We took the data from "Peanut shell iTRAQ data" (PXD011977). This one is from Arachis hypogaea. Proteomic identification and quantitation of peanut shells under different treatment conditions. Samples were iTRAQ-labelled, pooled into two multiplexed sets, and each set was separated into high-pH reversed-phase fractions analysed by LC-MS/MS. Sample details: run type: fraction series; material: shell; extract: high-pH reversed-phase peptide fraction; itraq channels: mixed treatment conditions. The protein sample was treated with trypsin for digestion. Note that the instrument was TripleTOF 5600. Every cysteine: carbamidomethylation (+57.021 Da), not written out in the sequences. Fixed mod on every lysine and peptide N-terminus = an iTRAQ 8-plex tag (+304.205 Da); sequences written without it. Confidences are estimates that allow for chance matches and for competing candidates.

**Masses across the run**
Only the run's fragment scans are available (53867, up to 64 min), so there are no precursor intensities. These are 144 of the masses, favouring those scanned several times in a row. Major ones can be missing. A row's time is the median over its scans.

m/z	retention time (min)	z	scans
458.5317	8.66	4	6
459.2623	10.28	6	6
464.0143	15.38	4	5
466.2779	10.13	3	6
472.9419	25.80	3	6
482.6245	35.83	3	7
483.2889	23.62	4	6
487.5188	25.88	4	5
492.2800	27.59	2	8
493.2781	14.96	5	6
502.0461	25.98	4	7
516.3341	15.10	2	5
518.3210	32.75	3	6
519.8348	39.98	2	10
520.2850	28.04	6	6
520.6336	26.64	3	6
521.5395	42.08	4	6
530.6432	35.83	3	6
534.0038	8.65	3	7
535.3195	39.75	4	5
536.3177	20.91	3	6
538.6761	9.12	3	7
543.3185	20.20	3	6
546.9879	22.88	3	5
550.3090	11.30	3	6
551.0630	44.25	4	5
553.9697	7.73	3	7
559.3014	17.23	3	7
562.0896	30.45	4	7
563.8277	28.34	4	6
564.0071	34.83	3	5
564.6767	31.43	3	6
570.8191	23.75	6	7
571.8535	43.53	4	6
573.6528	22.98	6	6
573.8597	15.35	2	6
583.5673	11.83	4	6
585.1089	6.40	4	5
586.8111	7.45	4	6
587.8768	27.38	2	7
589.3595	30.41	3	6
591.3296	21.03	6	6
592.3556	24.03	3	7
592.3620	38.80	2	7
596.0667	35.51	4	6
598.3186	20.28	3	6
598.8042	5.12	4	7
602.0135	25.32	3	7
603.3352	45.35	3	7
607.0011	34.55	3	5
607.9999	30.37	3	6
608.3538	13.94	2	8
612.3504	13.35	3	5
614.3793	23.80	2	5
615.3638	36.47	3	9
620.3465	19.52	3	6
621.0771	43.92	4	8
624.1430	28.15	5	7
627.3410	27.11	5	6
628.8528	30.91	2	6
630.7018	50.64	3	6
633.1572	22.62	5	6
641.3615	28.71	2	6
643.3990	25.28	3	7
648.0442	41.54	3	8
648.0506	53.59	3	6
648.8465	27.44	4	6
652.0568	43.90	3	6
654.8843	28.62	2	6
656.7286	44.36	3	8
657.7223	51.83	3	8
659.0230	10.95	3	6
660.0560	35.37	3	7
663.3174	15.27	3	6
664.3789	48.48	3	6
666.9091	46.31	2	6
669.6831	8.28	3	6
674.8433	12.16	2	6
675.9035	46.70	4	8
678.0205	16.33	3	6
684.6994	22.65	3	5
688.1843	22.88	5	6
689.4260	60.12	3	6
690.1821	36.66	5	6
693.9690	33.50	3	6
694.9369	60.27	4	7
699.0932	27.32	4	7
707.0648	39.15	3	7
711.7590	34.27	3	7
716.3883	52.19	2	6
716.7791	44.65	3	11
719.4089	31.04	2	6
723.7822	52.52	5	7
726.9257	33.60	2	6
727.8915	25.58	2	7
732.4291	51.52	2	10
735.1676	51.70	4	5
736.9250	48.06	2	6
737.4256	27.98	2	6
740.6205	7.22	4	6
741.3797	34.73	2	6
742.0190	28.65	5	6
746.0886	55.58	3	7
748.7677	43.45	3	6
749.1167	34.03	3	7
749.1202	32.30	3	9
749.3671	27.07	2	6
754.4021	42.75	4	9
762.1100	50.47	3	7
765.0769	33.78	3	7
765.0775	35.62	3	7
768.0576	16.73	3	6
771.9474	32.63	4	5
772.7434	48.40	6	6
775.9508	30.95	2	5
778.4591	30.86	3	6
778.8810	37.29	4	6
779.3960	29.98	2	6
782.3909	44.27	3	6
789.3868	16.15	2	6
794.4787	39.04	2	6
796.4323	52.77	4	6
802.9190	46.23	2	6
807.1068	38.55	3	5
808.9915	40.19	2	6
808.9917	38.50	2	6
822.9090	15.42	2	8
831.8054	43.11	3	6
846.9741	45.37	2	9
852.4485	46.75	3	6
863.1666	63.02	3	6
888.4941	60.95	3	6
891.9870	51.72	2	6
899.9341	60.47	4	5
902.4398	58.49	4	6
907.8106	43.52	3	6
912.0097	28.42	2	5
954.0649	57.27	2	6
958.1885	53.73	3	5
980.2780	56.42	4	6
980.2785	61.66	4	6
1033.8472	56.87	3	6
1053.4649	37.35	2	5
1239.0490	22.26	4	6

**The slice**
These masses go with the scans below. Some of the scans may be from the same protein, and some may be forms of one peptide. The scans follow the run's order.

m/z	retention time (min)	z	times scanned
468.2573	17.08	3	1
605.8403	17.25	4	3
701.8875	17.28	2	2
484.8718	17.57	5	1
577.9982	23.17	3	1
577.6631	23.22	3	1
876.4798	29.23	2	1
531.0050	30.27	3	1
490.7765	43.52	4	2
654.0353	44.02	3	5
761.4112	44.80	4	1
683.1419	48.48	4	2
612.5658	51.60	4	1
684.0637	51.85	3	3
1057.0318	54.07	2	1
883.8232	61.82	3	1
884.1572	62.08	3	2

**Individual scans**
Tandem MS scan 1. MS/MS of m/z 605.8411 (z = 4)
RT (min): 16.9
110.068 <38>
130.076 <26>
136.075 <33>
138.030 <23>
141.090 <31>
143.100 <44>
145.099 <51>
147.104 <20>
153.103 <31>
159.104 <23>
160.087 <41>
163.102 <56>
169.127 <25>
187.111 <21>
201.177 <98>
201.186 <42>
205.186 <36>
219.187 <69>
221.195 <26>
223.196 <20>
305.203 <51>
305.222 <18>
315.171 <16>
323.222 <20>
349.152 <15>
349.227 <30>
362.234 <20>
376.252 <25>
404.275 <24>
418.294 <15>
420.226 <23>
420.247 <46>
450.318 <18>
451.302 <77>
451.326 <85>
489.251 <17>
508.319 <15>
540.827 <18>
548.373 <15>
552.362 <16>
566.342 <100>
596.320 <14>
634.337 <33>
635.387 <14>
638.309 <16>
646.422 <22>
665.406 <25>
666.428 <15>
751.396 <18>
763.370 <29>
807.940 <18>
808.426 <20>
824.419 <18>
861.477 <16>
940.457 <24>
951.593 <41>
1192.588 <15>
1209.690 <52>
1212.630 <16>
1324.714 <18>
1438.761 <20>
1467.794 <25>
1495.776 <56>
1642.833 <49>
Ranking:
1) VKDEEGGDGFLVDK (prob. 99%)
Annotation:
110.068 <38> [?]
130.076 <26> [?]
136.075 <33> [?]
138.030 <23> [?]
141.090 <31> [?]
143.100 <44> [?]
145.099 <51> [?]
147.104 <20> [?]
153.103 <31> [?]
159.104 <23> [?]
160.087 <41> [?]
163.102 <56> [?]
169.127 <25> [?]
187.111 <21> [?]
201.177 <98> [?]
201.186 <42> [?]
205.186 <36> [?]
219.187 <69> [?]
221.195 <26> [?]
223.196 <20> [?]
305.203 <51> [?]
305.222 <18> [?]
315.171 <16> [?]
323.222 <20> [?]
349.152 <15> [?]
349.227 <30> [?]
362.234 <20> [?]
376.252 <25> [?]
404.275 <24> [b1]
418.294 <15> [?]
420.226 <23> [?]
420.247 <46> [?]
450.318 <18> [?]
451.302 <77> [?]
451.326 <85> [y1]
489.251 <17> [?]
508.319 <15> [?]
540.827 <18> [b4++]
548.373 <15> [?]
552.362 <16> [?]
566.342 <100> [y2]
596.320 <14> [?]
634.337 <33> [?]
635.387 <14> [?]
638.309 <16> [?]
646.422 <22> [?]
665.406 <25> [y3]
666.428 <15> [?]
751.396 <18> [?]
763.370 <29> [?]
807.940 <18> [?]
808.426 <20> [?]
824.419 <18> [?]
861.477 <16> [?]
940.457 <24> [?]
951.593 <41> [b3]
1192.588 <15> [?]
1209.690 <52> [b5]
1212.630 <16> [?]
1324.714 <18> [?]
1438.761 <20> [b8]
1467.794 <25> [?]
1495.776 <56> [b9]
1642.833 <49> [b10]

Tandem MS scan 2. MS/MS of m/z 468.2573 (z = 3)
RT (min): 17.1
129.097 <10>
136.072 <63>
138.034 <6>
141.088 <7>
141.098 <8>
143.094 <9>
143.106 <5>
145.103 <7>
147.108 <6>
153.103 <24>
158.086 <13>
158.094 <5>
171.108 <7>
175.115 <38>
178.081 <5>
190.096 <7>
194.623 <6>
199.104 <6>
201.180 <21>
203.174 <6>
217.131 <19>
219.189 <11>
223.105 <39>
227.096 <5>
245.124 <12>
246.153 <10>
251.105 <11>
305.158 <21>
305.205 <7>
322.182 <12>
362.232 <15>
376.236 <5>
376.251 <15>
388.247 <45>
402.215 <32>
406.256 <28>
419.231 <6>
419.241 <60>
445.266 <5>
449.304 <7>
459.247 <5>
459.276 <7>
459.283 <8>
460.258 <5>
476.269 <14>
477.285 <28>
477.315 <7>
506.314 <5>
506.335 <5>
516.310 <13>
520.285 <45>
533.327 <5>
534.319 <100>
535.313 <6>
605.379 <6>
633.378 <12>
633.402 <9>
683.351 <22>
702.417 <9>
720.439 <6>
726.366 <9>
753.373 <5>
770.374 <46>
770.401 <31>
Ranking:
1) TAGVSYTPFR (prob. 99%)
Annotation:
129.097 <10> [?]
136.072 <63> [?]
138.034 <6> [?]
141.088 <7> [?]
141.098 <8> [?]
143.094 <9> [?]
143.106 <5> [?]
145.103 <7> [?]
147.108 <6> [?]
153.103 <24> [?]
158.086 <13> [?]
158.094 <5> [y1-NH3]
171.108 <7> [?]
175.115 <38> [y1]
178.081 <5> [?]
190.096 <7> [?]
194.623 <6> [?]
199.104 <6> [?]
201.180 <21> [?]
203.174 <6> [?]
217.131 <19> [?]
219.189 <11> [?]
223.105 <39> [?]
227.096 <5> [?]
245.124 <12> [?]
246.153 <10> [?]
251.105 <11> [?]
305.158 <21> [y2-NH3]
305.205 <7> [?]
322.182 <12> [y2]
362.232 <15> [?]
376.236 <5> [?]
376.251 <15> [?]
388.247 <45> [?]
402.215 <32> [y3-NH3]
406.256 <28> [b1]
419.231 <6> [?]
419.241 <60> [y3]
445.266 <5> [?]
449.304 <7> [a2]
459.247 <5> [?]
459.276 <7> [?]
459.283 <8> [b2-H2O]
460.258 <5> [?]
476.269 <14> [?]
477.285 <28> [b2]
477.315 <7> [?]
506.314 <5> [a3]
506.335 <5> [?]
516.310 <13> [b3-H2O]
520.285 <45> [y4]
533.327 <5> [?]
534.319 <100> [b3]
535.313 <6> [?]
605.379 <6> [?]
633.378 <12> [b4]
633.402 <9> [?]
683.351 <22> [y5]
702.417 <9> [b5-H2O]
720.439 <6> [?]
726.366 <9> [?]
753.373 <5> [?]
770.374 <46> [y6]
770.401 <31> [?]

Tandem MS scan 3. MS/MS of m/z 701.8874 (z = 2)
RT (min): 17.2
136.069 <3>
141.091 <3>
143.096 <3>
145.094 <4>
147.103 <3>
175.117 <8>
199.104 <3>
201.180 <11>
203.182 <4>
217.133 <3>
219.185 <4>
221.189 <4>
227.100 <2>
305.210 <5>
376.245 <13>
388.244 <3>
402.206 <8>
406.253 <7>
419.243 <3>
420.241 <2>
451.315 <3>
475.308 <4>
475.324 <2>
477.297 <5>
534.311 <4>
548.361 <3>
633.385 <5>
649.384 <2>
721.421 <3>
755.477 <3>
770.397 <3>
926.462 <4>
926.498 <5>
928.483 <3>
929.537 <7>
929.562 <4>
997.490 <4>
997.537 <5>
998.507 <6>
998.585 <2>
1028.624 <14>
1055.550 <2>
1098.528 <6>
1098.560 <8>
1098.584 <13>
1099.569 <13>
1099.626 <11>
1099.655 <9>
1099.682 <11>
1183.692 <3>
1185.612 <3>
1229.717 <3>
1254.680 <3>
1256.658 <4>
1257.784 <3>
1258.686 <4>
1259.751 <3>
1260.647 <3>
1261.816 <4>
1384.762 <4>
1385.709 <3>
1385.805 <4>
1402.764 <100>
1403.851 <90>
Same neutral mass as scan 2, at another charge and at about the same time. Recurring here: scan 2's b1, b2, b3, b4, y1 and y3.
Ranking:
1) TAGVSYTPFR (prob. 90%)
Annotation:
136.069 <3> [?]
141.091 <3> [?]
143.096 <3> [?]
145.094 <4> [?]
147.103 <3> [?]
175.117 <8> [y1]
199.104 <3> [?]
201.180 <11> [?]
203.182 <4> [?]
217.133 <3> [?]
219.185 <4> [?]
221.189 <4> [?]
227.100 <2> [?]
305.210 <5> [intact tag]
376.245 <13> [?]
388.244 <3> [?]
402.206 <8> [y3-NH3]
406.253 <7> [b1]
419.243 <3> [y3]
420.241 <2> [?]
451.315 <3> [?]
475.308 <4> [?]
475.324 <2> [?]
477.297 <5> [b2]
534.311 <4> [b3]
548.361 <3> [?]
633.385 <5> [b4]
649.384 <2> [?]
721.421 <3> [?]
755.477 <3> [?]
770.397 <3> [y6]
926.462 <4> [y8]
926.498 <5> [?]
928.483 <3> [?]
929.537 <7> [?]
929.562 <4> [?]
997.490 <4> [y9]
997.537 <5> [?]
998.507 <6> [?]
998.585 <2> [?]
1028.624 <14> [?]
1055.550 <2> [?]
1098.528 <6> [?]
1098.560 <8> [?]
1098.584 <13> [?]
1099.569 <13> [?]
1099.626 <11> [?]
1099.655 <9> [?]
1099.682 <11> [?]
1183.692 <3> [?]
1185.612 <3> [?]
1229.717 <3> [?]
1254.680 <3> [?]
1256.658 <4> [?]
1257.784 <3> [?]
1258.686 <4> [?]
1259.751 <3> [?]
1260.647 <3> [?]
1261.816 <4> [?]
1384.762 <4> [?]
1385.709 <3> [?]
1385.805 <4> [?]
1402.764 <100> [?]
1403.851 <90> [?]

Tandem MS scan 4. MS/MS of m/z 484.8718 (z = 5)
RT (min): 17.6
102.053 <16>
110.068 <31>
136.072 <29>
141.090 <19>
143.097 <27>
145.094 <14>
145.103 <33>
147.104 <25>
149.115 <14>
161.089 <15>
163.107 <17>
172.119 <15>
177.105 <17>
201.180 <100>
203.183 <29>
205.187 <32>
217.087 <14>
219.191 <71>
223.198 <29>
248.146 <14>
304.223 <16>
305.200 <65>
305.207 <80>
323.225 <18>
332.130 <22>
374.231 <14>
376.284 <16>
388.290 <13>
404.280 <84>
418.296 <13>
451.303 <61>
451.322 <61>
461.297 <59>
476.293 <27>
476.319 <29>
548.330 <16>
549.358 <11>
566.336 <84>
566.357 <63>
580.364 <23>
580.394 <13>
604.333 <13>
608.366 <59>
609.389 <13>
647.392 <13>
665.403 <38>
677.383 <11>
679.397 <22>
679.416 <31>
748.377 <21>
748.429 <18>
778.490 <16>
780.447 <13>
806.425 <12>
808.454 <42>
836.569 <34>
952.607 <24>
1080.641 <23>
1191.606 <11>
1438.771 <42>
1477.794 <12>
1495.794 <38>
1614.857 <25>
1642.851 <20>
Same neutral mass as scan 1, at another charge. The peaks in common include scan 1's b1, b8, b9, b10, y1, y2 and y3.
Ranking:
1) VKDEEGGDGFLVDK (prob. 99%)
Annotation:
102.053 <16> [E immonium]
110.068 <31> [?]
136.072 <29> [?]
141.090 <19> [?]
143.097 <27> [?]
145.094 <14> [?]
145.103 <33> [?]
147.104 <25> [?]
149.115 <14> [?]
161.089 <15> [?]
163.107 <17> [?]
172.119 <15> [?]
177.105 <17> [?]
201.180 <100> [?]
203.183 <29> [?]
205.187 <32> [?]
217.087 <14> [?]
219.191 <71> [?]
223.198 <29> [?]
248.146 <14> [?]
304.223 <16> [?]
305.200 <65> [?]
305.207 <80> [?]
323.225 <18> [?]
332.130 <22> [?]
374.231 <14> [?]
376.284 <16> [a1]
388.290 <13> [?]
404.280 <84> [b1]
418.296 <13> [?]
451.303 <61> [?]
451.322 <61> [y1]
461.297 <59> [?]
476.293 <27> [?]
476.319 <29> [?]
548.330 <16> [y2-H2O]
549.358 <11> [?]
566.336 <84> [y2]
566.357 <63> [?]
580.364 <23> [?]
580.394 <13> [?]
604.333 <13> [?]
608.366 <59> [?]
609.389 <13> [?]
647.392 <13> [y3-H2O]
665.403 <38> [y3]
677.383 <11> [?]
679.397 <22> [?]
679.416 <31> [?]
748.377 <21> [b9++]
748.429 <18> [?]
778.490 <16> [y4]
780.447 <13> [?]
806.425 <12> [?]
808.454 <42> [?]
836.569 <34> [b2]
952.607 <24> [?]
1080.641 <23> [b4]
1191.606 <11> [?]
1438.771 <42> [b8]
1477.794 <12> [b9-H2O]
1495.794 <38> [b9]
1614.857 <25> [a10]
1642.851 <20> [b10]

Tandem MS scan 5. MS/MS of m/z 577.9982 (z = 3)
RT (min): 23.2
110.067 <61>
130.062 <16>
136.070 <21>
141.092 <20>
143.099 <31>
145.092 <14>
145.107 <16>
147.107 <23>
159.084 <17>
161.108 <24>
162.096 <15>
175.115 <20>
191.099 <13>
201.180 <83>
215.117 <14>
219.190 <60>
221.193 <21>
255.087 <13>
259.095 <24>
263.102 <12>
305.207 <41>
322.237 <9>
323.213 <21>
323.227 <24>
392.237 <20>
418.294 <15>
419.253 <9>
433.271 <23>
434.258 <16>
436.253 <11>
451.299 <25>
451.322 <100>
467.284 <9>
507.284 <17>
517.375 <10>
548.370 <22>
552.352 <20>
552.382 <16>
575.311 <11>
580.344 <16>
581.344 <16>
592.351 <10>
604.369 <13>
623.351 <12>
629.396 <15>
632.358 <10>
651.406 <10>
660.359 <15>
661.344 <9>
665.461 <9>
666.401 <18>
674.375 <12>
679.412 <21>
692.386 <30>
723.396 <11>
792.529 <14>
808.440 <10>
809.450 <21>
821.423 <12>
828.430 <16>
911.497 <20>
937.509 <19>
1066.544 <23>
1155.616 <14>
Ranking:
1) QFVEEELTK with an M+1 precursor (prob. 99%)
Annotation:
110.067 <61> [?]
130.062 <16> [?]
136.070 <21> [?]
141.092 <20> [?]
143.099 <31> [?]
145.092 <14> [?]
145.107 <16> [?]
147.107 <23> [?]
159.084 <17> [?]
161.108 <24> [?]
162.096 <15> [?]
175.115 <20> [?]
191.099 <13> [?]
201.180 <83> [?]
215.117 <14> [?]
219.190 <60> [?]
221.193 <21> [?]
255.087 <13> [?]
259.095 <24> [?]
263.102 <12> [?]
305.207 <41> [?]
322.237 <9> [?]
323.213 <21> [?]
323.227 <24> [?]
392.237 <20> [?]
418.294 <15> [?]
419.253 <9> [?]
433.271 <23> [b1]
434.258 <16> [?]
436.253 <11> [?]
451.299 <25> [?]
451.322 <100> [y1]
467.284 <9> [?]
507.284 <17> [?]
517.375 <10> [?]
548.370 <22> [?]
552.352 <20> [a2]
552.382 <16> [?]
575.311 <11> [?]
580.344 <16> [b2]
581.344 <16> [b2 isotope]
592.351 <10> [?]
604.369 <13> [?]
623.351 <12> [?]
629.396 <15> [?]
632.358 <10> [?]
651.406 <10> [a3]
660.359 <15> [?]
661.344 <9> [?]
665.461 <9> [y3]
666.401 <18> [?]
674.375 <12> [?]
679.412 <21> [b3]
692.386 <30> [?]
723.396 <11> [?]
792.529 <14> [?]
808.440 <10> [b4]
809.450 <21> [b4 isotope]
821.423 <12> [?]
828.430 <16> [?]
911.497 <20> [?]
937.509 <19> [b5]
1066.544 <23> [b6]
1155.616 <14> [?]

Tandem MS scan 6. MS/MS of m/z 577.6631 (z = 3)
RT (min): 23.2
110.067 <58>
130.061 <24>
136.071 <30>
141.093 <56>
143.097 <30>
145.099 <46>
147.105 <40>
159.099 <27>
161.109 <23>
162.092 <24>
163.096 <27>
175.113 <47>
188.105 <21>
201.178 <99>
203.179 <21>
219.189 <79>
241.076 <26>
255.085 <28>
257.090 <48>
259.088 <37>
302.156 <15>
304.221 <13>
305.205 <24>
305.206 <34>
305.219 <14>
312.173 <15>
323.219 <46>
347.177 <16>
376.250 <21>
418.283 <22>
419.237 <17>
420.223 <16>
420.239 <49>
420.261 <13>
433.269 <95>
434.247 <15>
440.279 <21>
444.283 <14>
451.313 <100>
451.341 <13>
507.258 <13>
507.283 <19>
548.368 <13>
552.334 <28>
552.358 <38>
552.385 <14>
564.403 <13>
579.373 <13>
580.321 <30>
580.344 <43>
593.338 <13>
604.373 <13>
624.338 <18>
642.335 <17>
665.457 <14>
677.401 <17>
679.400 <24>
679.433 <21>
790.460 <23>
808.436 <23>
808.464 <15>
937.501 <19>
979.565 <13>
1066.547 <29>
Ranking:
1) QFVEEELTK (prob. 99%)
Annotation:
110.067 <58> [?]
130.061 <24> [?]
136.071 <30> [?]
141.093 <56> [?]
143.097 <30> [?]
145.099 <46> [?]
147.105 <40> [?]
159.099 <27> [?]
161.109 <23> [?]
162.092 <24> [?]
163.096 <27> [?]
175.113 <47> [?]
188.105 <21> [?]
201.178 <99> [?]
203.179 <21> [?]
219.189 <79> [?]
241.076 <26> [?]
255.085 <28> [?]
257.090 <48> [?]
259.088 <37> [?]
302.156 <15> [?]
304.221 <13> [?]
305.205 <24> [?]
305.206 <34> [?]
305.219 <14> [?]
312.173 <15> [?]
323.219 <46> [?]
347.177 <16> [?]
376.250 <21> [?]
418.283 <22> [?]
419.237 <17> [?]
420.223 <16> [?]
420.239 <49> [?]
420.261 <13> [?]
433.269 <95> [b1]
434.247 <15> [?]
440.279 <21> [?]
444.283 <14> [?]
451.313 <100> [y1]
451.341 <13> [?]
507.258 <13> [?]
507.283 <19> [?]
548.368 <13> [?]
552.334 <28> [a2]
552.358 <38> [y2]
552.385 <14> [?]
564.403 <13> [?]
579.373 <13> [?]
580.321 <30> [?]
580.344 <43> [b2]
593.338 <13> [?]
604.373 <13> [?]
624.338 <18> [?]
642.335 <17> [?]
665.457 <14> [y3]
677.401 <17> [?]
679.400 <24> [b3]
679.433 <21> [?]
790.460 <23> [b4-H2O]
808.436 <23> [?]
808.464 <15> [b4]
937.501 <19> [b5]
979.565 <13> [?]
1066.547 <29> [b6]

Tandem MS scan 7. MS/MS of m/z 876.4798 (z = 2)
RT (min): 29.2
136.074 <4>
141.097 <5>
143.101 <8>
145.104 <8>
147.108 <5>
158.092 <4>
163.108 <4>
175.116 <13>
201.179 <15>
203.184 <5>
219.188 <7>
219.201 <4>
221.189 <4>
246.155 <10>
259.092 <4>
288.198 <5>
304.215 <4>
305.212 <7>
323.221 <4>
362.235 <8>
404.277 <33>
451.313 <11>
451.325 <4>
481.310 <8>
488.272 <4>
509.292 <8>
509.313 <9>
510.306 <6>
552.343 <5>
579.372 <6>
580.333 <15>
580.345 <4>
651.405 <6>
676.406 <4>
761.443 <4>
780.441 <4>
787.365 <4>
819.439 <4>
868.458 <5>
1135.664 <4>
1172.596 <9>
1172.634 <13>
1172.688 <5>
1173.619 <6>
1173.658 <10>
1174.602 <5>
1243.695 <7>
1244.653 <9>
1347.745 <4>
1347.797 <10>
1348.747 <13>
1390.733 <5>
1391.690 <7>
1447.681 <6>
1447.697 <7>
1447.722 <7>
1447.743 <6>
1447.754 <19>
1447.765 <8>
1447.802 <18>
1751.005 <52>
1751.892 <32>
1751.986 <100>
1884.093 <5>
Ranking:
1) GFAPQQLSMIEAR (prob. 90%)
Annotation:
136.074 <4> [?]
141.097 <5> [?]
143.101 <8> [?]
145.104 <8> [?]
147.108 <5> [?]
158.092 <4> [y1-NH3]
163.108 <4> [?]
175.116 <13> [y1]
201.179 <15> [?]
203.184 <5> [?]
219.188 <7> [?]
219.201 <4> [?]
221.189 <4> [?]
246.155 <10> [y2]
259.092 <4> [?]
288.198 <5> [?]
304.215 <4> [?]
305.212 <7> [intact tag]
323.221 <4> [?]
362.235 <8> [b1]
404.277 <33> [?]
451.313 <11> [?]
451.325 <4> [?]
481.310 <8> [a2]
488.272 <4> [?]
509.292 <8> [?]
509.313 <9> [b2]
510.306 <6> [?]
552.343 <5> [a3]
579.372 <6> [?]
580.333 <15> [?]
580.345 <4> [b3]
651.405 <6> [?]
676.406 <4> [?]
761.443 <4> [?]
780.441 <4> [?]
787.365 <4> [?]
819.439 <4> [y7]
868.458 <5> [?]
1135.664 <4> [?]
1172.596 <9> [y10]
1172.634 <13> [?]
1172.688 <5> [?]
1173.619 <6> [?]
1173.658 <10> [?]
1174.602 <5> [?]
1243.695 <7> [?]
1244.653 <9> [?]
1347.745 <4> [?]
1347.797 <10> [?]
1348.747 <13> [?]
1390.733 <5> [y12]
1391.690 <7> [?]
1447.681 <6> [?]
1447.697 <7> [?]
1447.722 <7> [?]
1447.743 <6> [?]
1447.754 <19> [?]
1447.765 <8> [?]
1447.802 <18> [?]
1751.005 <52> [?]
1751.892 <32> [?]
1751.986 <100> [?]
1884.093 <5> [?]

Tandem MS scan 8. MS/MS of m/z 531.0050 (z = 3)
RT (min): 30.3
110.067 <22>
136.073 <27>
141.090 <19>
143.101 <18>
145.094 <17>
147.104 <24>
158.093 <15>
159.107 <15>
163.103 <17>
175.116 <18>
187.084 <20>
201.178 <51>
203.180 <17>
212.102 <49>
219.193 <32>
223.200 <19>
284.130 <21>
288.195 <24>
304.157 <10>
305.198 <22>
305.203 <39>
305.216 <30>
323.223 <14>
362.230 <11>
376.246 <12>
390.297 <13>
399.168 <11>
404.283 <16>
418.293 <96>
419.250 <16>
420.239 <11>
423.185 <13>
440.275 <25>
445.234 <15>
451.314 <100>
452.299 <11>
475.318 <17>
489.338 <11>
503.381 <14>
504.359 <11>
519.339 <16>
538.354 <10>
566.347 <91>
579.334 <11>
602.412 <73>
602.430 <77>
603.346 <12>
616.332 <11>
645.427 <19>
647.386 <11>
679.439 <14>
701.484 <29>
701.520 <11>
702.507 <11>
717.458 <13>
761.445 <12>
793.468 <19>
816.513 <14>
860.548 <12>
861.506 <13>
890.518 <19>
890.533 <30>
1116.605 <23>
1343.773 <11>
Ranking:
1) LLAVPNIDK (prob. 95%)
Annotation:
110.067 <22> [?]
136.073 <27> [?]
141.090 <19> [?]
143.101 <18> [?]
145.094 <17> [?]
147.104 <24> [?]
158.093 <15> [?]
159.107 <15> [?]
163.103 <17> [?]
175.116 <18> [?]
187.084 <20> [?]
201.178 <51> [?]
203.180 <17> [?]
212.102 <49> [?]
219.193 <32> [?]
223.200 <19> [?]
284.130 <21> [?]
288.195 <24> [?]
304.157 <10> [?]
305.198 <22> [?]
305.203 <39> [?]
305.216 <30> [?]
323.223 <14> [?]
362.230 <11> [?]
376.246 <12> [?]
390.297 <13> [a1]
399.168 <11> [?]
404.283 <16> [?]
418.293 <96> [b1]
419.250 <16> [?]
420.239 <11> [?]
423.185 <13> [?]
440.275 <25> [?]
445.234 <15> [?]
451.314 <100> [y1]
452.299 <11> [?]
475.318 <17> [?]
489.338 <11> [?]
503.381 <14> [a2]
504.359 <11> [?]
519.339 <16> [?]
538.354 <10> [?]
566.347 <91> [y2]
579.334 <11> [?]
602.412 <73> [b3]
602.430 <77> [?]
603.346 <12> [?]
616.332 <11> [?]
645.427 <19> [?]
647.386 <11> [?]
679.439 <14> [y3]
701.484 <29> [b4]
701.520 <11> [?]
702.507 <11> [?]
717.458 <13> [?]
761.445 <12> [?]
793.468 <19> [y4]
816.513 <14> [?]
860.548 <12> [?]
861.506 <13> [?]
890.518 <19> [y5]
890.533 <30> [?]
1116.605 <23> [?]
1343.773 <11> [?]

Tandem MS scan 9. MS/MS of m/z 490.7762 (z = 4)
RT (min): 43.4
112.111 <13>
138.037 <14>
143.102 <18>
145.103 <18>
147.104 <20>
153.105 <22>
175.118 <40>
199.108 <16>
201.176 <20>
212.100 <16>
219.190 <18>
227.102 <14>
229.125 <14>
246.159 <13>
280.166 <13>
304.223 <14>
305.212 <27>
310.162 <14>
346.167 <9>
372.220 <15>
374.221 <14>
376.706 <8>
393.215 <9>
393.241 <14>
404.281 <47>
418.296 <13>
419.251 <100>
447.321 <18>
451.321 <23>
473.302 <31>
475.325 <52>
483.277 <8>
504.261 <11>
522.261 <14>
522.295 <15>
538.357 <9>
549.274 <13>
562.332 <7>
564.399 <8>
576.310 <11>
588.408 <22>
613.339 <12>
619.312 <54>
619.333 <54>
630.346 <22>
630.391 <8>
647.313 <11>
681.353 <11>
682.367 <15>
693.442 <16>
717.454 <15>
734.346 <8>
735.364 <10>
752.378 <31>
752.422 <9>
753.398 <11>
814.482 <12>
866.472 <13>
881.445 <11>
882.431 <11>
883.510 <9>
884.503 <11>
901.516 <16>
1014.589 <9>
Ranking:
1) NPNLASLIVDPEFAR (prob. 99%)
Annotation:
112.111 <13> [?]
138.037 <14> [?]
143.102 <18> [?]
145.103 <18> [?]
147.104 <20> [?]
153.105 <22> [?]
175.118 <40> [y1]
199.108 <16> [?]
201.176 <20> [?]
212.100 <16> [?]
219.190 <18> [?]
227.102 <14> [?]
229.125 <14> [?]
246.159 <13> [y2]
280.166 <13> [?]
304.223 <14> [?]
305.212 <27> [intact tag]
310.162 <14> [y5++]
346.167 <9> [?]
372.220 <15> [?]
374.221 <14> [?]
376.706 <8> [?]
393.215 <9> [?]
393.241 <14> [?]
404.281 <47> [?]
418.296 <13> [?]
419.251 <100> [b1]
447.321 <18> [?]
451.321 <23> [?]
473.302 <31> [?]
475.325 <52> [?]
483.277 <8> [?]
504.261 <11> [y4-H2O]
522.261 <14> [y4]
522.295 <15> [?]
538.357 <9> [?]
549.274 <13> [?]
562.332 <7> [?]
564.399 <8> [?]
576.310 <11> [?]
588.408 <22> [?]
613.339 <12> [?]
619.312 <54> [y5]
619.333 <54> [?]
630.346 <22> [b3]
630.391 <8> [?]
647.313 <11> [?]
681.353 <11> [?]
682.367 <15> [?]
693.442 <16> [?]
717.454 <15> [?]
734.346 <8> [y6]
735.364 <10> [?]
752.378 <31> [?]
752.422 <9> [?]
753.398 <11> [?]
814.482 <12> [b5]
866.472 <13> [?]
881.445 <11> [?]
882.431 <11> [?]
883.510 <9> [b6-H2O]
884.503 <11> [?]
901.516 <16> [b6]
1014.589 <9> [b7]

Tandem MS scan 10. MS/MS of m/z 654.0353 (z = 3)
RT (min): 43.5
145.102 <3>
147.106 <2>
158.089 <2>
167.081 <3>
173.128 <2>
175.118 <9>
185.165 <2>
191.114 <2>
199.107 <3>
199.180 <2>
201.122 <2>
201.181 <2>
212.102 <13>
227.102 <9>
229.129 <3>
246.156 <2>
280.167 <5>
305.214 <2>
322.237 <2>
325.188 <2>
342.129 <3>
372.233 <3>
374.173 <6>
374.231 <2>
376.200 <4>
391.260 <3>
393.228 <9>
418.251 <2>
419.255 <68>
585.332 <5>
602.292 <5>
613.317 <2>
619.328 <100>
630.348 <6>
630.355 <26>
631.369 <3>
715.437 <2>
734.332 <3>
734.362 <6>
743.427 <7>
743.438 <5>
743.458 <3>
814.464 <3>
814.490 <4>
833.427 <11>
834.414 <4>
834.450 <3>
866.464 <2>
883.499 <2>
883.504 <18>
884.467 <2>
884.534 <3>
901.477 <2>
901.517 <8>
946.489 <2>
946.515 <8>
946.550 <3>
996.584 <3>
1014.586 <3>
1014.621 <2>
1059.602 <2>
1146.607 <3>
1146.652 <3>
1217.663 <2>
The same neutral mass as scan 9, in a different charge state and at about the same time. Shared peaks include scan 9's b1, b3, b5, b6, b7, y1, y2 and y6.
Ranking:
1) NPNLASLIVDPEFAR (prob. 99%)
Annotation:
145.102 <3> [?]
147.106 <2> [?]
158.089 <2> [?]
167.081 <3> [?]
173.128 <2> [int(SL-CO)]
175.118 <9> [y1]
185.165 <2> [?]
191.114 <2> [?]
199.107 <3> [int(PE-CO)]
199.180 <2> [?]
201.122 <2> [int(SL)]
201.181 <2> [?]
212.102 <13> [int(PN)]
227.102 <9> [int(PE)]
229.129 <3> [y2-NH3]
246.156 <2> [y2]
280.167 <5> [?]
305.214 <2> [intact tag]
322.237 <2> [?]
325.188 <2> [int(PNL)]
342.129 <3> [int(DPE)]
372.233 <3> [?]
374.173 <6> [int(PEF)]
374.231 <2> [?]
376.200 <4> [y3-NH3]
391.260 <3> [a1]
393.228 <9> [y3]
418.251 <2> [?]
419.255 <68> [b1]
585.332 <5> [?]
602.292 <5> [y5-NH3]
613.317 <2> [b3-NH3]
619.328 <100> [y5]
630.348 <6> [b3]
630.355 <26> [?]
631.369 <3> [?]
715.437 <2> [a4]
734.332 <3> [y6]
734.362 <6> [?]
743.427 <7> [?]
743.438 <5> [b4]
743.458 <3> [?]
814.464 <3> [b5]
814.490 <4> [?]
833.427 <11> [y7]
834.414 <4> [?]
834.450 <3> [?]
866.464 <2> [?]
883.499 <2> [b6-H2O]
883.504 <18> [?]
884.467 <2> [b6-NH3]
884.534 <3> [?]
901.477 <2> [?]
901.517 <8> [b6]
946.489 <2> [y8]
946.515 <8> [?]
946.550 <3> [?]
996.584 <3> [b7-H2O]
1014.586 <3> [b7]
1014.621 <2> [?]
1059.602 <2> [y9]
1146.607 <3> [y10]
1146.652 <3> [?]
1217.663 <2> [y11]

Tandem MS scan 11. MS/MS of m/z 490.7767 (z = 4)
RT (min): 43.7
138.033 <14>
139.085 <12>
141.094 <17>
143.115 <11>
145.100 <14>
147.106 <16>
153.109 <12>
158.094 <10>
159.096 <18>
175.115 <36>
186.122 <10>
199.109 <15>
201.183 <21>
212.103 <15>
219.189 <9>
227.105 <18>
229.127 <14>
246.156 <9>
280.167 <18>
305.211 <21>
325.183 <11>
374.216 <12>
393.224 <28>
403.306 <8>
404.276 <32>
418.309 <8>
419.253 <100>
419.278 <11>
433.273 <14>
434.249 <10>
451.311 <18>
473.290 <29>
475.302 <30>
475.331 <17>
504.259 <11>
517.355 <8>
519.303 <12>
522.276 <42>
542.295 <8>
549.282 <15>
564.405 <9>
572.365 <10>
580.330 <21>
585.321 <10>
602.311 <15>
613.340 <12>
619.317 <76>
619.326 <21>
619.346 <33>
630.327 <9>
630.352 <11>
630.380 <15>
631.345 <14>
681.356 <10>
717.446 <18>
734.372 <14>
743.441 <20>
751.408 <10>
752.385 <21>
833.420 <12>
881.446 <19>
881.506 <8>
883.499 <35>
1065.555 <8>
Same precursor as scan 9 and at about the same time. Recurring here: that scan's b1, b3, y1, y2 and y5.
Ranking:
1) NPNLASLIVDPEFAR (prob. 99%)
Annotation:
138.033 <14> [?]
139.085 <12> [?]
141.094 <17> [?]
143.115 <11> [?]
145.100 <14> [?]
147.106 <16> [?]
153.109 <12> [?]
158.094 <10> [y1-NH3]
159.096 <18> [?]
175.115 <36> [y1]
186.122 <10> [?]
199.109 <15> [?]
201.183 <21> [?]
212.103 <15> [?]
219.189 <9> [?]
227.105 <18> [?]
229.127 <14> [y2-NH3]
246.156 <9> [y2]
280.167 <18> [?]
305.211 <21> [intact tag]
325.183 <11> [?]
374.216 <12> [?]
393.224 <28> [y3]
403.306 <8> [?]
404.276 <32> [?]
418.309 <8> [?]
419.253 <100> [b1]
419.278 <11> [?]
433.273 <14> [?]
434.249 <10> [?]
451.311 <18> [?]
473.290 <29> [?]
475.302 <30> [?]
475.331 <17> [?]
504.259 <11> [y4-H2O]
517.355 <8> [?]
519.303 <12> [?]
522.276 <42> [y4]
542.295 <8> [?]
549.282 <15> [?]
564.405 <9> [?]
572.365 <10> [?]
580.330 <21> [?]
585.321 <10> [?]
602.311 <15> [?]
613.340 <12> [?]
619.317 <76> [y5]
619.326 <21> [?]
619.346 <33> [?]
630.327 <9> [?]
630.352 <11> [b3]
630.380 <15> [?]
631.345 <14> [?]
681.356 <10> [?]
717.446 <18> [?]
734.372 <14> [?]
743.441 <20> [b4]
751.408 <10> [?]
752.385 <21> [?]
833.420 <12> [y7]
881.446 <19> [?]
881.506 <8> [?]
883.499 <35> [b6-H2O]
1065.555 <8> [?]

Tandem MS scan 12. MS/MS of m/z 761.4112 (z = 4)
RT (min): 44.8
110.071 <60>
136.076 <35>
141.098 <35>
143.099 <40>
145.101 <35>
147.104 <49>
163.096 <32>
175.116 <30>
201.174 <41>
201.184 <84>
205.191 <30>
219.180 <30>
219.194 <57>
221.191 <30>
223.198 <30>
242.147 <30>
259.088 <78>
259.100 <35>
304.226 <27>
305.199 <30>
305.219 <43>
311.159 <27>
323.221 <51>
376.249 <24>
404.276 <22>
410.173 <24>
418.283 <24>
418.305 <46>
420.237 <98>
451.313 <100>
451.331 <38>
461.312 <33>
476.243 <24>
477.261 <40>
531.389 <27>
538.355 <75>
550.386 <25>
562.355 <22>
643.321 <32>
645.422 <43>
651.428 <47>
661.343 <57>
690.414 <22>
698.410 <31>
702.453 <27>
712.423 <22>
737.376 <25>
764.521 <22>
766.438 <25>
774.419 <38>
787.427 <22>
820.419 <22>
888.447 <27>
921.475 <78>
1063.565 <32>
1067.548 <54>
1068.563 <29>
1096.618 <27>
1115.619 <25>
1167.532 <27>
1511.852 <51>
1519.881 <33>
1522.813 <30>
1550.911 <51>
Ranking:
1) N[Deamidated]GPSLM[Oxidation]PGGSLQAYNNIQDILSK (prob. 75%)
2) N[Deamidated]GPSLMP[Oxidation]GGSLQAYNNIQDILSK (prob. 15%)
Positional isomers that this scan does not fully resolve.
Annotation (best match):
110.071 <60> [?]
136.076 <35> [Y immonium]
141.098 <35> [?]
143.099 <40> [?]
145.101 <35> [?]
147.104 <49> [?]
163.096 <32> [?]
175.116 <30> [?]
201.174 <41> [?]
201.184 <84> [?]
205.191 <30> [?]
219.180 <30> [?]
219.194 <57> [?]
221.191 <30> [?]
223.198 <30> [?]
242.147 <30> [?]
259.088 <78> [?]
259.100 <35> [?]
304.226 <27> [?]
305.199 <30> [?]
305.219 <43> [?]
311.159 <27> [?]
323.221 <51> [?]
376.249 <24> [?]
404.276 <22> [?]
410.173 <24> [?]
418.283 <24> [?]
418.305 <46> [?]
420.237 <98> [b1]
451.313 <100> [y1]
451.331 <38> [?]
461.312 <33> [?]
476.243 <24> [?]
477.261 <40> [b2]
531.389 <27> [?]
538.355 <75> [y2]
550.386 <25> [?]
562.355 <22> [?]
643.321 <32> [?]
645.422 <43> [?]
651.428 <47> [y3]
661.343 <57> [b4]
690.414 <22> [?]
698.410 <31> [?]
702.453 <27> [?]
712.423 <22> [?]
737.376 <25> [?]
764.521 <22> [y4]
766.438 <25> [?]
774.419 <38> [b5]
787.427 <22> [?]
820.419 <22> [?]
888.447 <27> [?]
921.475 <78> [b6]
1063.565 <32> [?]
1067.548 <54> [?]
1068.563 <29> [b9-CH4SO]
1096.618 <27> [?]
1115.619 <25> [?]
1167.532 <27> [?]
1511.852 <51> [y10]
1519.881 <33> [?]
1522.813 <30> [?]
1550.911 <51> [?]

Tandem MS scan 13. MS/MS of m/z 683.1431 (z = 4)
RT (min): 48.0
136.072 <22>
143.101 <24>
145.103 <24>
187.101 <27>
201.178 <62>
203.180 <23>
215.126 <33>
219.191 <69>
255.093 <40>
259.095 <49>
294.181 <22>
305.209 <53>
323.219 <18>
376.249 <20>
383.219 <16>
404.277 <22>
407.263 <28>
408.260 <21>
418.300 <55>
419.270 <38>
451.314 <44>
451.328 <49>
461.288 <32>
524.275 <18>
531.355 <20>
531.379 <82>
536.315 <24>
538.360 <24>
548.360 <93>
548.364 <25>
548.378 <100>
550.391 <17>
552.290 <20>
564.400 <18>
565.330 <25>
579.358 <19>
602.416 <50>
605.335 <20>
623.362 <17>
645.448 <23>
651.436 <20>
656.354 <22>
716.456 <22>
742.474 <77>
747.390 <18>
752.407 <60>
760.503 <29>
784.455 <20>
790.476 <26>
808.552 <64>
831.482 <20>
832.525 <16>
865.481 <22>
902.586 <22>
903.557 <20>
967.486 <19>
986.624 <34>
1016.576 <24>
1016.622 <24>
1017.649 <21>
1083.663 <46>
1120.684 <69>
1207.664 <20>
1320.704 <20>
Ranking:
1) IIAGTAANMGIDVDPPVLEPK (prob. 90%)
Annotation:
136.072 <22> [?]
143.101 <24> [?]
145.103 <24> [?]
187.101 <27> [?]
201.178 <62> [?]
203.180 <23> [?]
215.126 <33> [?]
219.191 <69> [?]
255.093 <40> [?]
259.095 <49> [?]
294.181 <22> [int(PPV)]
305.209 <53> [intact tag]
323.219 <18> [?]
376.249 <20> [?]
383.219 <16> [?]
404.277 <22> [?]
407.263 <28> [int(PPVL)]
408.260 <21> [?]
418.300 <55> [b1]
419.270 <38> [?]
451.314 <44> [y1]
451.328 <49> [?]
461.288 <32> [?]
524.275 <18> [?]
531.355 <20> [y2-NH3]
531.379 <82> [b2]
536.315 <24> [?]
538.360 <24> [?]
548.360 <93> [?]
548.364 <25> [y2]
548.378 <100> [?]
550.391 <17> [?]
552.290 <20> [?]
564.400 <18> [?]
565.330 <25> [?]
579.358 <19> [?]
602.416 <50> [b3]
605.335 <20> [?]
623.362 <17> [?]
645.448 <23> [?]
651.436 <20> [?]
656.354 <22> [?]
716.456 <22> [?]
742.474 <77> [b5-H2O]
747.390 <18> [?]
752.407 <60> [?]
760.503 <29> [?]
784.455 <20> [?]
790.476 <26> [?]
808.552 <64> [?]
831.482 <20> [?]
832.525 <16> [?]
865.481 <22> [?]
902.586 <22> [?]
903.557 <20> [?]
967.486 <19> [?]
986.624 <34> [y6]
1016.576 <24> [?]
1016.622 <24> [b8]
1017.649 <21> [?]
1083.663 <46> [y7]
1120.684 <69> [?]
1207.664 <20> [?]
1320.704 <20> [?]

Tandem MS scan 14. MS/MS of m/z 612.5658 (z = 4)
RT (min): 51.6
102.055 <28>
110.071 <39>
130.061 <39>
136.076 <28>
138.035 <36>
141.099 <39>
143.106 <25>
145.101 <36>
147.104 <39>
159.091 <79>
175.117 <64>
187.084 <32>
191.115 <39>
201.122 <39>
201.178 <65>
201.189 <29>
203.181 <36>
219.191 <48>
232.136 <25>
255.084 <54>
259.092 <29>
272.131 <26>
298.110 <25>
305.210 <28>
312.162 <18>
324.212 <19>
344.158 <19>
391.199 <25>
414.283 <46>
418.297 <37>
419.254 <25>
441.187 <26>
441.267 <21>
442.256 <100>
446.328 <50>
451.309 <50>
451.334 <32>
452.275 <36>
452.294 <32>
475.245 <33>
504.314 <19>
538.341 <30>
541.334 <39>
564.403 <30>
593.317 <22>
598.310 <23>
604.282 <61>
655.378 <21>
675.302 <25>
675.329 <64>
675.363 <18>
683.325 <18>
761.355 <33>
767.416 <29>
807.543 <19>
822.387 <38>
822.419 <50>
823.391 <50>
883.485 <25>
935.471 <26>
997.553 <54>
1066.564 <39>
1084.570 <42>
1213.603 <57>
Ranking:
1) HVGGLN[Deamidated]NSELADIFAEWNR (prob. 85%)
2) HVGGLNN[Deamidated]SELADIFAEWNR (prob. 10%)
Positional isomers that this scan does not fully resolve.
Annotation (best match):
102.055 <28> [E immonium]
110.071 <39> [H immonium]
130.061 <39> [?]
136.076 <28> [?]
138.035 <36> [?]
141.099 <39> [?]
143.106 <25> [?]
145.101 <36> [?]
147.104 <39> [?]
159.091 <79> [W immonium]
175.117 <64> [y1]
187.084 <32> [?]
191.115 <39> [?]
201.122 <39> [?]
201.178 <65> [?]
201.189 <29> [?]
203.181 <36> [?]
219.191 <48> [?]
232.136 <25> [?]
255.084 <54> [?]
259.092 <29> [?]
272.131 <26> [y2-NH3]
298.110 <25> [?]
305.210 <28> [intact tag]
312.162 <18> [?]
324.212 <19> [?]
344.158 <19> [?]
391.199 <25> [?]
414.283 <46> [a1]
418.297 <37> [?]
419.254 <25> [?]
441.187 <26> [?]
441.267 <21> [?]
442.256 <100> [b6++]
446.328 <50> [?]
451.309 <50> [?]
451.334 <32> [?]
452.275 <36> [?]
452.294 <32> [?]
475.245 <33> [y3]
504.314 <19> [?]
538.341 <30> [?]
541.334 <39> [b2]
564.403 <30> [?]
593.317 <22> [?]
598.310 <23> [b9-H2O++]
604.282 <61> [y4]
655.378 <21> [b4]
675.302 <25> [?]
675.329 <64> [y5]
675.363 <18> [?]
683.325 <18> [?]
761.355 <33> [?]
767.416 <29> [?]
807.543 <19> [?]
822.387 <38> [y6]
822.419 <50> [?]
823.391 <50> [?]
883.485 <25> [b6]
935.471 <26> [y7]
997.553 <54> [b7]
1066.564 <39> [b8-H2O]
1084.570 <42> [b8]
1213.603 <57> [b9]

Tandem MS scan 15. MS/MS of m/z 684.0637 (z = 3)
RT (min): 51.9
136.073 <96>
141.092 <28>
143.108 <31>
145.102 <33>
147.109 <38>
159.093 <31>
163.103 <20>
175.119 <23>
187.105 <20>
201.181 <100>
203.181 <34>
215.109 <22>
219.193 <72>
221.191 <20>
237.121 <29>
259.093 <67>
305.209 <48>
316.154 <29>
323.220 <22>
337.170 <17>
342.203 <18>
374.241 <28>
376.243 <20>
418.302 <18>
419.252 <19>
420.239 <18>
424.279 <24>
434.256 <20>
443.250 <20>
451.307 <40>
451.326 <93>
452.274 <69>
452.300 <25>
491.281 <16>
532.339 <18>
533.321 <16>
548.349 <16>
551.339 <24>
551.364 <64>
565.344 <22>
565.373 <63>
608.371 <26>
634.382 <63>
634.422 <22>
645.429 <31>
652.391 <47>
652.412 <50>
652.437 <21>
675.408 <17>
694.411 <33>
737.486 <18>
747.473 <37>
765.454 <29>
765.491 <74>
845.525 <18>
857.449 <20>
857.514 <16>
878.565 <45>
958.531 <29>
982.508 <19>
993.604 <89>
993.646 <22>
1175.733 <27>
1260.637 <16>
Ranking:
1) FVTLIDVTYENK (prob. 99%)
Annotation:
136.073 <96> [Y immonium]
141.092 <28> [?]
143.108 <31> [?]
145.102 <33> [?]
147.109 <38> [?]
159.093 <31> [?]
163.103 <20> [?]
175.119 <23> [?]
187.105 <20> [?]
201.181 <100> [?]
203.181 <34> [?]
215.109 <22> [?]
219.193 <72> [?]
221.191 <20> [?]
237.121 <29> [?]
259.093 <67> [?]
305.209 <48> [?]
316.154 <29> [int(DVT)]
323.220 <22> [?]
337.170 <17> [?]
342.203 <18> [int(LID)]
374.241 <28> [?]
376.243 <20> [?]
418.302 <18> [?]
419.252 <19> [?]
420.239 <18> [y4-H2O++]
424.279 <24> [a1]
434.256 <20> [?]
443.250 <20> [?]
451.307 <40> [?]
451.326 <93> [y1]
452.274 <69> [b1]
452.300 <25> [?]
491.281 <16> [?]
532.339 <18> [?]
533.321 <16> [?]
548.349 <16> [y2-NH3]
551.339 <24> [b2]
551.364 <64> [?]
565.344 <22> [?]
565.373 <63> [y2]
608.371 <26> [?]
634.382 <63> [b3-H2O]
634.422 <22> [?]
645.429 <31> [?]
652.391 <47> [b3]
652.412 <50> [?]
652.437 <21> [?]
675.408 <17> [?]
694.411 <33> [y3]
737.486 <18> [?]
747.473 <37> [b4-H2O]
765.454 <29> [?]
765.491 <74> [b4]
845.525 <18> [?]
857.449 <20> [?]
857.514 <16> [?]
878.565 <45> [b5]
958.531 <29> [y5]
982.508 <19> [?]
993.604 <89> [b6]
993.646 <22> [?]
1175.733 <27> [b8-H2O]
1260.637 <16> [?]

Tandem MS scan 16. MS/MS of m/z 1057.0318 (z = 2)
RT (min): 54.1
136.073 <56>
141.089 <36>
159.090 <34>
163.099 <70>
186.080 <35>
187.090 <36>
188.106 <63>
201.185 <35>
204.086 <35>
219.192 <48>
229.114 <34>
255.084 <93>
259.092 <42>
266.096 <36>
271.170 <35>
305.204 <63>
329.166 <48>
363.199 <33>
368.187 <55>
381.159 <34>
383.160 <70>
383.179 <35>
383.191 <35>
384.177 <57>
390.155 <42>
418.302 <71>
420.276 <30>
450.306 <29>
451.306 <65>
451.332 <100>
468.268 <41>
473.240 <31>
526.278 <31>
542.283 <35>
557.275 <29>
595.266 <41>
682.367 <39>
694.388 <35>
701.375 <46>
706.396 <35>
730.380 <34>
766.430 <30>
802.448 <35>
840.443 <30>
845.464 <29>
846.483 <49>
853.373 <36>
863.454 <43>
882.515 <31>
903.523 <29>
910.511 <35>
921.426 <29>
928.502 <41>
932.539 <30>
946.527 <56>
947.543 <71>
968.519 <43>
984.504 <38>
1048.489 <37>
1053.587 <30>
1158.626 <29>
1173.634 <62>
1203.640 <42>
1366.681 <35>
Ranking: not identified

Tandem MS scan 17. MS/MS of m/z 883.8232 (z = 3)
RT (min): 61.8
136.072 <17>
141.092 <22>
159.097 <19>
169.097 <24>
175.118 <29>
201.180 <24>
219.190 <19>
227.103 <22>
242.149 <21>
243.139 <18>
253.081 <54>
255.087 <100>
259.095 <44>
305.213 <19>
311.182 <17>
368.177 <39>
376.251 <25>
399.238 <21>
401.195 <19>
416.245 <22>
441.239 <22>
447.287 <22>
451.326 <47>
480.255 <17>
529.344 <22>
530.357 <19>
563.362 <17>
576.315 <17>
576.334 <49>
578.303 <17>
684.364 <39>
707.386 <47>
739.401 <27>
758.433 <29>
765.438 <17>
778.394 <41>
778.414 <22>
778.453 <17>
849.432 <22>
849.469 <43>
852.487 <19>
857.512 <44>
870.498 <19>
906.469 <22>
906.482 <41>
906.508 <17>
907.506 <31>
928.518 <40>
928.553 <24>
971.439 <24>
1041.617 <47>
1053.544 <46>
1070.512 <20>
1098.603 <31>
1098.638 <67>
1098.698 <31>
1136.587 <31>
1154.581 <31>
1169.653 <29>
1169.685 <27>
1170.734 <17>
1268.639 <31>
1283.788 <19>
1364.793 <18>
Ranking:
1) AAEMAAGFTNVLAGLAVNDIIQR (prob. 99%)
Annotation:
136.072 <17> [?]
141.092 <22> [?]
159.097 <19> [?]
169.097 <24> [?]
175.118 <29> [y1]
201.180 <24> [?]
219.190 <19> [?]
227.103 <22> [?]
242.149 <21> [int(LAG)]
243.139 <18> [?]
253.081 <54> [?]
255.087 <100> [?]
259.095 <44> [?]
305.213 <19> [intact tag]
311.182 <17> [?]
368.177 <39> [?]
376.251 <25> [b1]
399.238 <21> [y3-NH3]
401.195 <19> [?]
416.245 <22> [?]
441.239 <22> [?]
447.287 <22> [b2]
451.326 <47> [?]
480.255 <17> [?]
529.344 <22> [y4]
530.357 <19> [?]
563.362 <17> [?]
576.315 <17> [?]
576.334 <49> [b3]
578.303 <17> [?]
684.364 <39> [?]
707.386 <47> [?]
739.401 <27> [?]
758.433 <29> [?]
765.438 <17> [?]
778.394 <41> [?]
778.414 <22> [b5]
778.453 <17> [?]
849.432 <22> [b6]
849.469 <43> [?]
852.487 <19> [?]
857.512 <44> [?]
870.498 <19> [?]
906.469 <22> [b7]
906.482 <41> [?]
906.508 <17> [?]
907.506 <31> [?]
928.518 <40> [y8]
928.553 <24> [?]
971.439 <24> [?]
1041.617 <47> [y9]
1053.544 <46> [b8]
1070.512 <20> [?]
1098.603 <31> [?]
1098.638 <67> [y10]
1098.698 <31> [?]
1136.587 <31> [b9-H2O]
1154.581 <31> [b9]
1169.653 <29> [y11]
1169.685 <27> [?]
1170.734 <17> [?]
1268.639 <31> [b10]
1283.788 <19> [?]
1364.793 <18> [y13-NH3]

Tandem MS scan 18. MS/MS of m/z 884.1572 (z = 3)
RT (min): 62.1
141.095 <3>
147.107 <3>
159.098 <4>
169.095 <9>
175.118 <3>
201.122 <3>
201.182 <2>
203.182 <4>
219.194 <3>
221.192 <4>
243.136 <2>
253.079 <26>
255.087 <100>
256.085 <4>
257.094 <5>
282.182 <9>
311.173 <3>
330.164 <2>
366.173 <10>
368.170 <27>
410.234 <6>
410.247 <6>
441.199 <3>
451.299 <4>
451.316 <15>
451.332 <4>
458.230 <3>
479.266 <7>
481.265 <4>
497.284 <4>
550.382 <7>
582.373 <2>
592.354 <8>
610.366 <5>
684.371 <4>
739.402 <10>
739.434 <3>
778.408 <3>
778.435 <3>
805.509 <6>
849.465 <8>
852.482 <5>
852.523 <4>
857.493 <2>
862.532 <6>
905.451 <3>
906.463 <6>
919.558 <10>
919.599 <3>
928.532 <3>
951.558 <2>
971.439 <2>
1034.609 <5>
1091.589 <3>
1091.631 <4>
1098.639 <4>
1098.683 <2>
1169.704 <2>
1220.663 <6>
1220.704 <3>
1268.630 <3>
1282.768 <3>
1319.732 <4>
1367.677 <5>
Ranking:
1) AAEMAAGFTNVLAGLAVNDIIQR with an M+1 precursor (prob. 70%)
2) something unlisted (prob. 30%)
Annotation:
141.095 <3> [?]
147.107 <3> [?]
159.098 <4> [?]
169.095 <9> [?]
175.118 <3> [y1]
201.122 <3> [?]
201.182 <2> [?]
203.182 <4> [?]
219.194 <3> [?]
221.192 <4> [?]
243.136 <2> [?]
253.079 <26> [?]
255.087 <100> [?]
256.085 <4> [?]
257.094 <5> [?]
282.182 <9> [?]
311.173 <3> [?]
330.164 <2> [?]
366.173 <10> [?]
368.170 <27> [?]
410.234 <6> [?]
410.247 <6> [?]
441.199 <3> [?]
451.299 <4> [?]
451.316 <15> [?]
451.332 <4> [?]
458.230 <3> [?]
479.266 <7> [?]
481.265 <4> [?]
497.284 <4> [?]
550.382 <7> [?]
582.373 <2> [?]
592.354 <8> [?]
610.366 <5> [?]
684.371 <4> [?]
739.402 <10> [?]
739.434 <3> [y14-H2O++]
778.408 <3> [b5]
778.435 <3> [?]
805.509 <6> [?]
849.465 <8> [?]
852.482 <5> [?]
852.523 <4> [?]
857.493 <2> [y7]
862.532 <6> [?]
905.451 <3> [?]
906.463 <6> [b7]
919.558 <10> [?]
919.599 <3> [?]
928.532 <3> [y8]
951.558 <2> [?]
971.439 <2> [?]
1034.609 <5> [?]
1091.589 <3> [?]
1091.631 <4> [?]
1098.639 <4> [y10]
1098.683 <2> [?]
1169.704 <2> [?]
1220.663 <6> [?]
1220.704 <3> [?]
1268.630 <3> [b10]
1282.768 <3> [y12]
1319.732 <4> [?]
1367.677 <5> [b11]

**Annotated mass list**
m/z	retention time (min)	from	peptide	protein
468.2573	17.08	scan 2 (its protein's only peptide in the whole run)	TAGVSYTPFR	Peptidase A1 domain-containing protein (A0A444YPT7) (rests on one peptide)
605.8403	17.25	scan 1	VKDEEGGDGFLVDK	6-phosphogluconate dehydrogenase, decarboxylating (A0A445DIG0)
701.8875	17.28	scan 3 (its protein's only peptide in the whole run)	TAGVSYTPFR	Peptidase A1 domain-containing protein (A0A444YPT7) (rests on one peptide)
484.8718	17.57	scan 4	VKDEEGGDGFLVDK	6-phosphogluconate dehydrogenase, decarboxylating (A0A445DIG0)
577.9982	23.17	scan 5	QFVEEELTK with an M+1 precursor	Transglutaminase-like domain-containing protein (A0A444YKC6)
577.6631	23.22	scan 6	QFVEEELTK	Transglutaminase-like domain-containing protein (A0A444YKC6)
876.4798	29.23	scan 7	GFAPQQLSMIEAR	Transglutaminase-like domain-containing protein (A0A444YKC6)
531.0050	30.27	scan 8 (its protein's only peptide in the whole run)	LLAVPNIDK	Large ribosomal subunit protein bL9c (A0A444ZK79) (rests on one peptide)
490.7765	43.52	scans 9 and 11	NPNLASLIVDPEFAR	6-phosphogluconate dehydrogenase, decarboxylating (A0A445DIG0)
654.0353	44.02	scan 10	NPNLASLIVDPEFAR	6-phosphogluconate dehydrogenase, decarboxylating (A0A445DIG0)
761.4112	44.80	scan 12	N[Deamidated]GPSLM[Oxidation]PGGSLQAYNNIQDILSK (site uncertain)	6-phosphogluconate dehydrogenase, decarboxylating (A0A445DIG0)
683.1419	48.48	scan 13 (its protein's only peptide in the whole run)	IIAGTAANMGIDVDPPVLEPK	Large ribosomal subunit protein uL11c (A0A444ZBE5) (rests on one peptide)
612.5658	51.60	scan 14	HVGGLN[Deamidated]NSELADIFAEWNR (site uncertain)	6-phosphogluconate dehydrogenase, decarboxylating (A0A445DIG0)
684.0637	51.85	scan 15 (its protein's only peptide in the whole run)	FVTLIDVTYENK	non-specific serine/threonine protein kinase (A0A445ENG4) (rests on one peptide)
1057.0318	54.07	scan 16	unknown	-
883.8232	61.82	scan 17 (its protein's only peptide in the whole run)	AAEMAAGFTNVLAGLAVNDIIQR	DUF7798 domain-containing protein (A0A445B0P0) (rests on one peptide)
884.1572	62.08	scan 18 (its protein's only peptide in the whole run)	AAEMAAGFTNVLAGLAVNDIIQR with an M+1 precursor (uncertain)	DUF7798 domain-containing protein (A0A445B0P0), if the peptide is right (rests on one peptide)

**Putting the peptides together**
- Scans 1, 4, 9, 10, 11, 12 and 14: 4 peptides of 6-phosphogluconate dehydrogenase, decarboxylating (Ahy_A04g020728, A0A445DIG0). These scans cover residues 143-165, 212-230, 247-260 and 397-411 of its 497 residues.
- Scans 5, 6 and 7: 2 peptides of Transglutaminase-like domain-containing protein (Ahy_B06g081199, A0A444YKC6). These scans cover residues 415-427 and 502-510 of its 766 residues.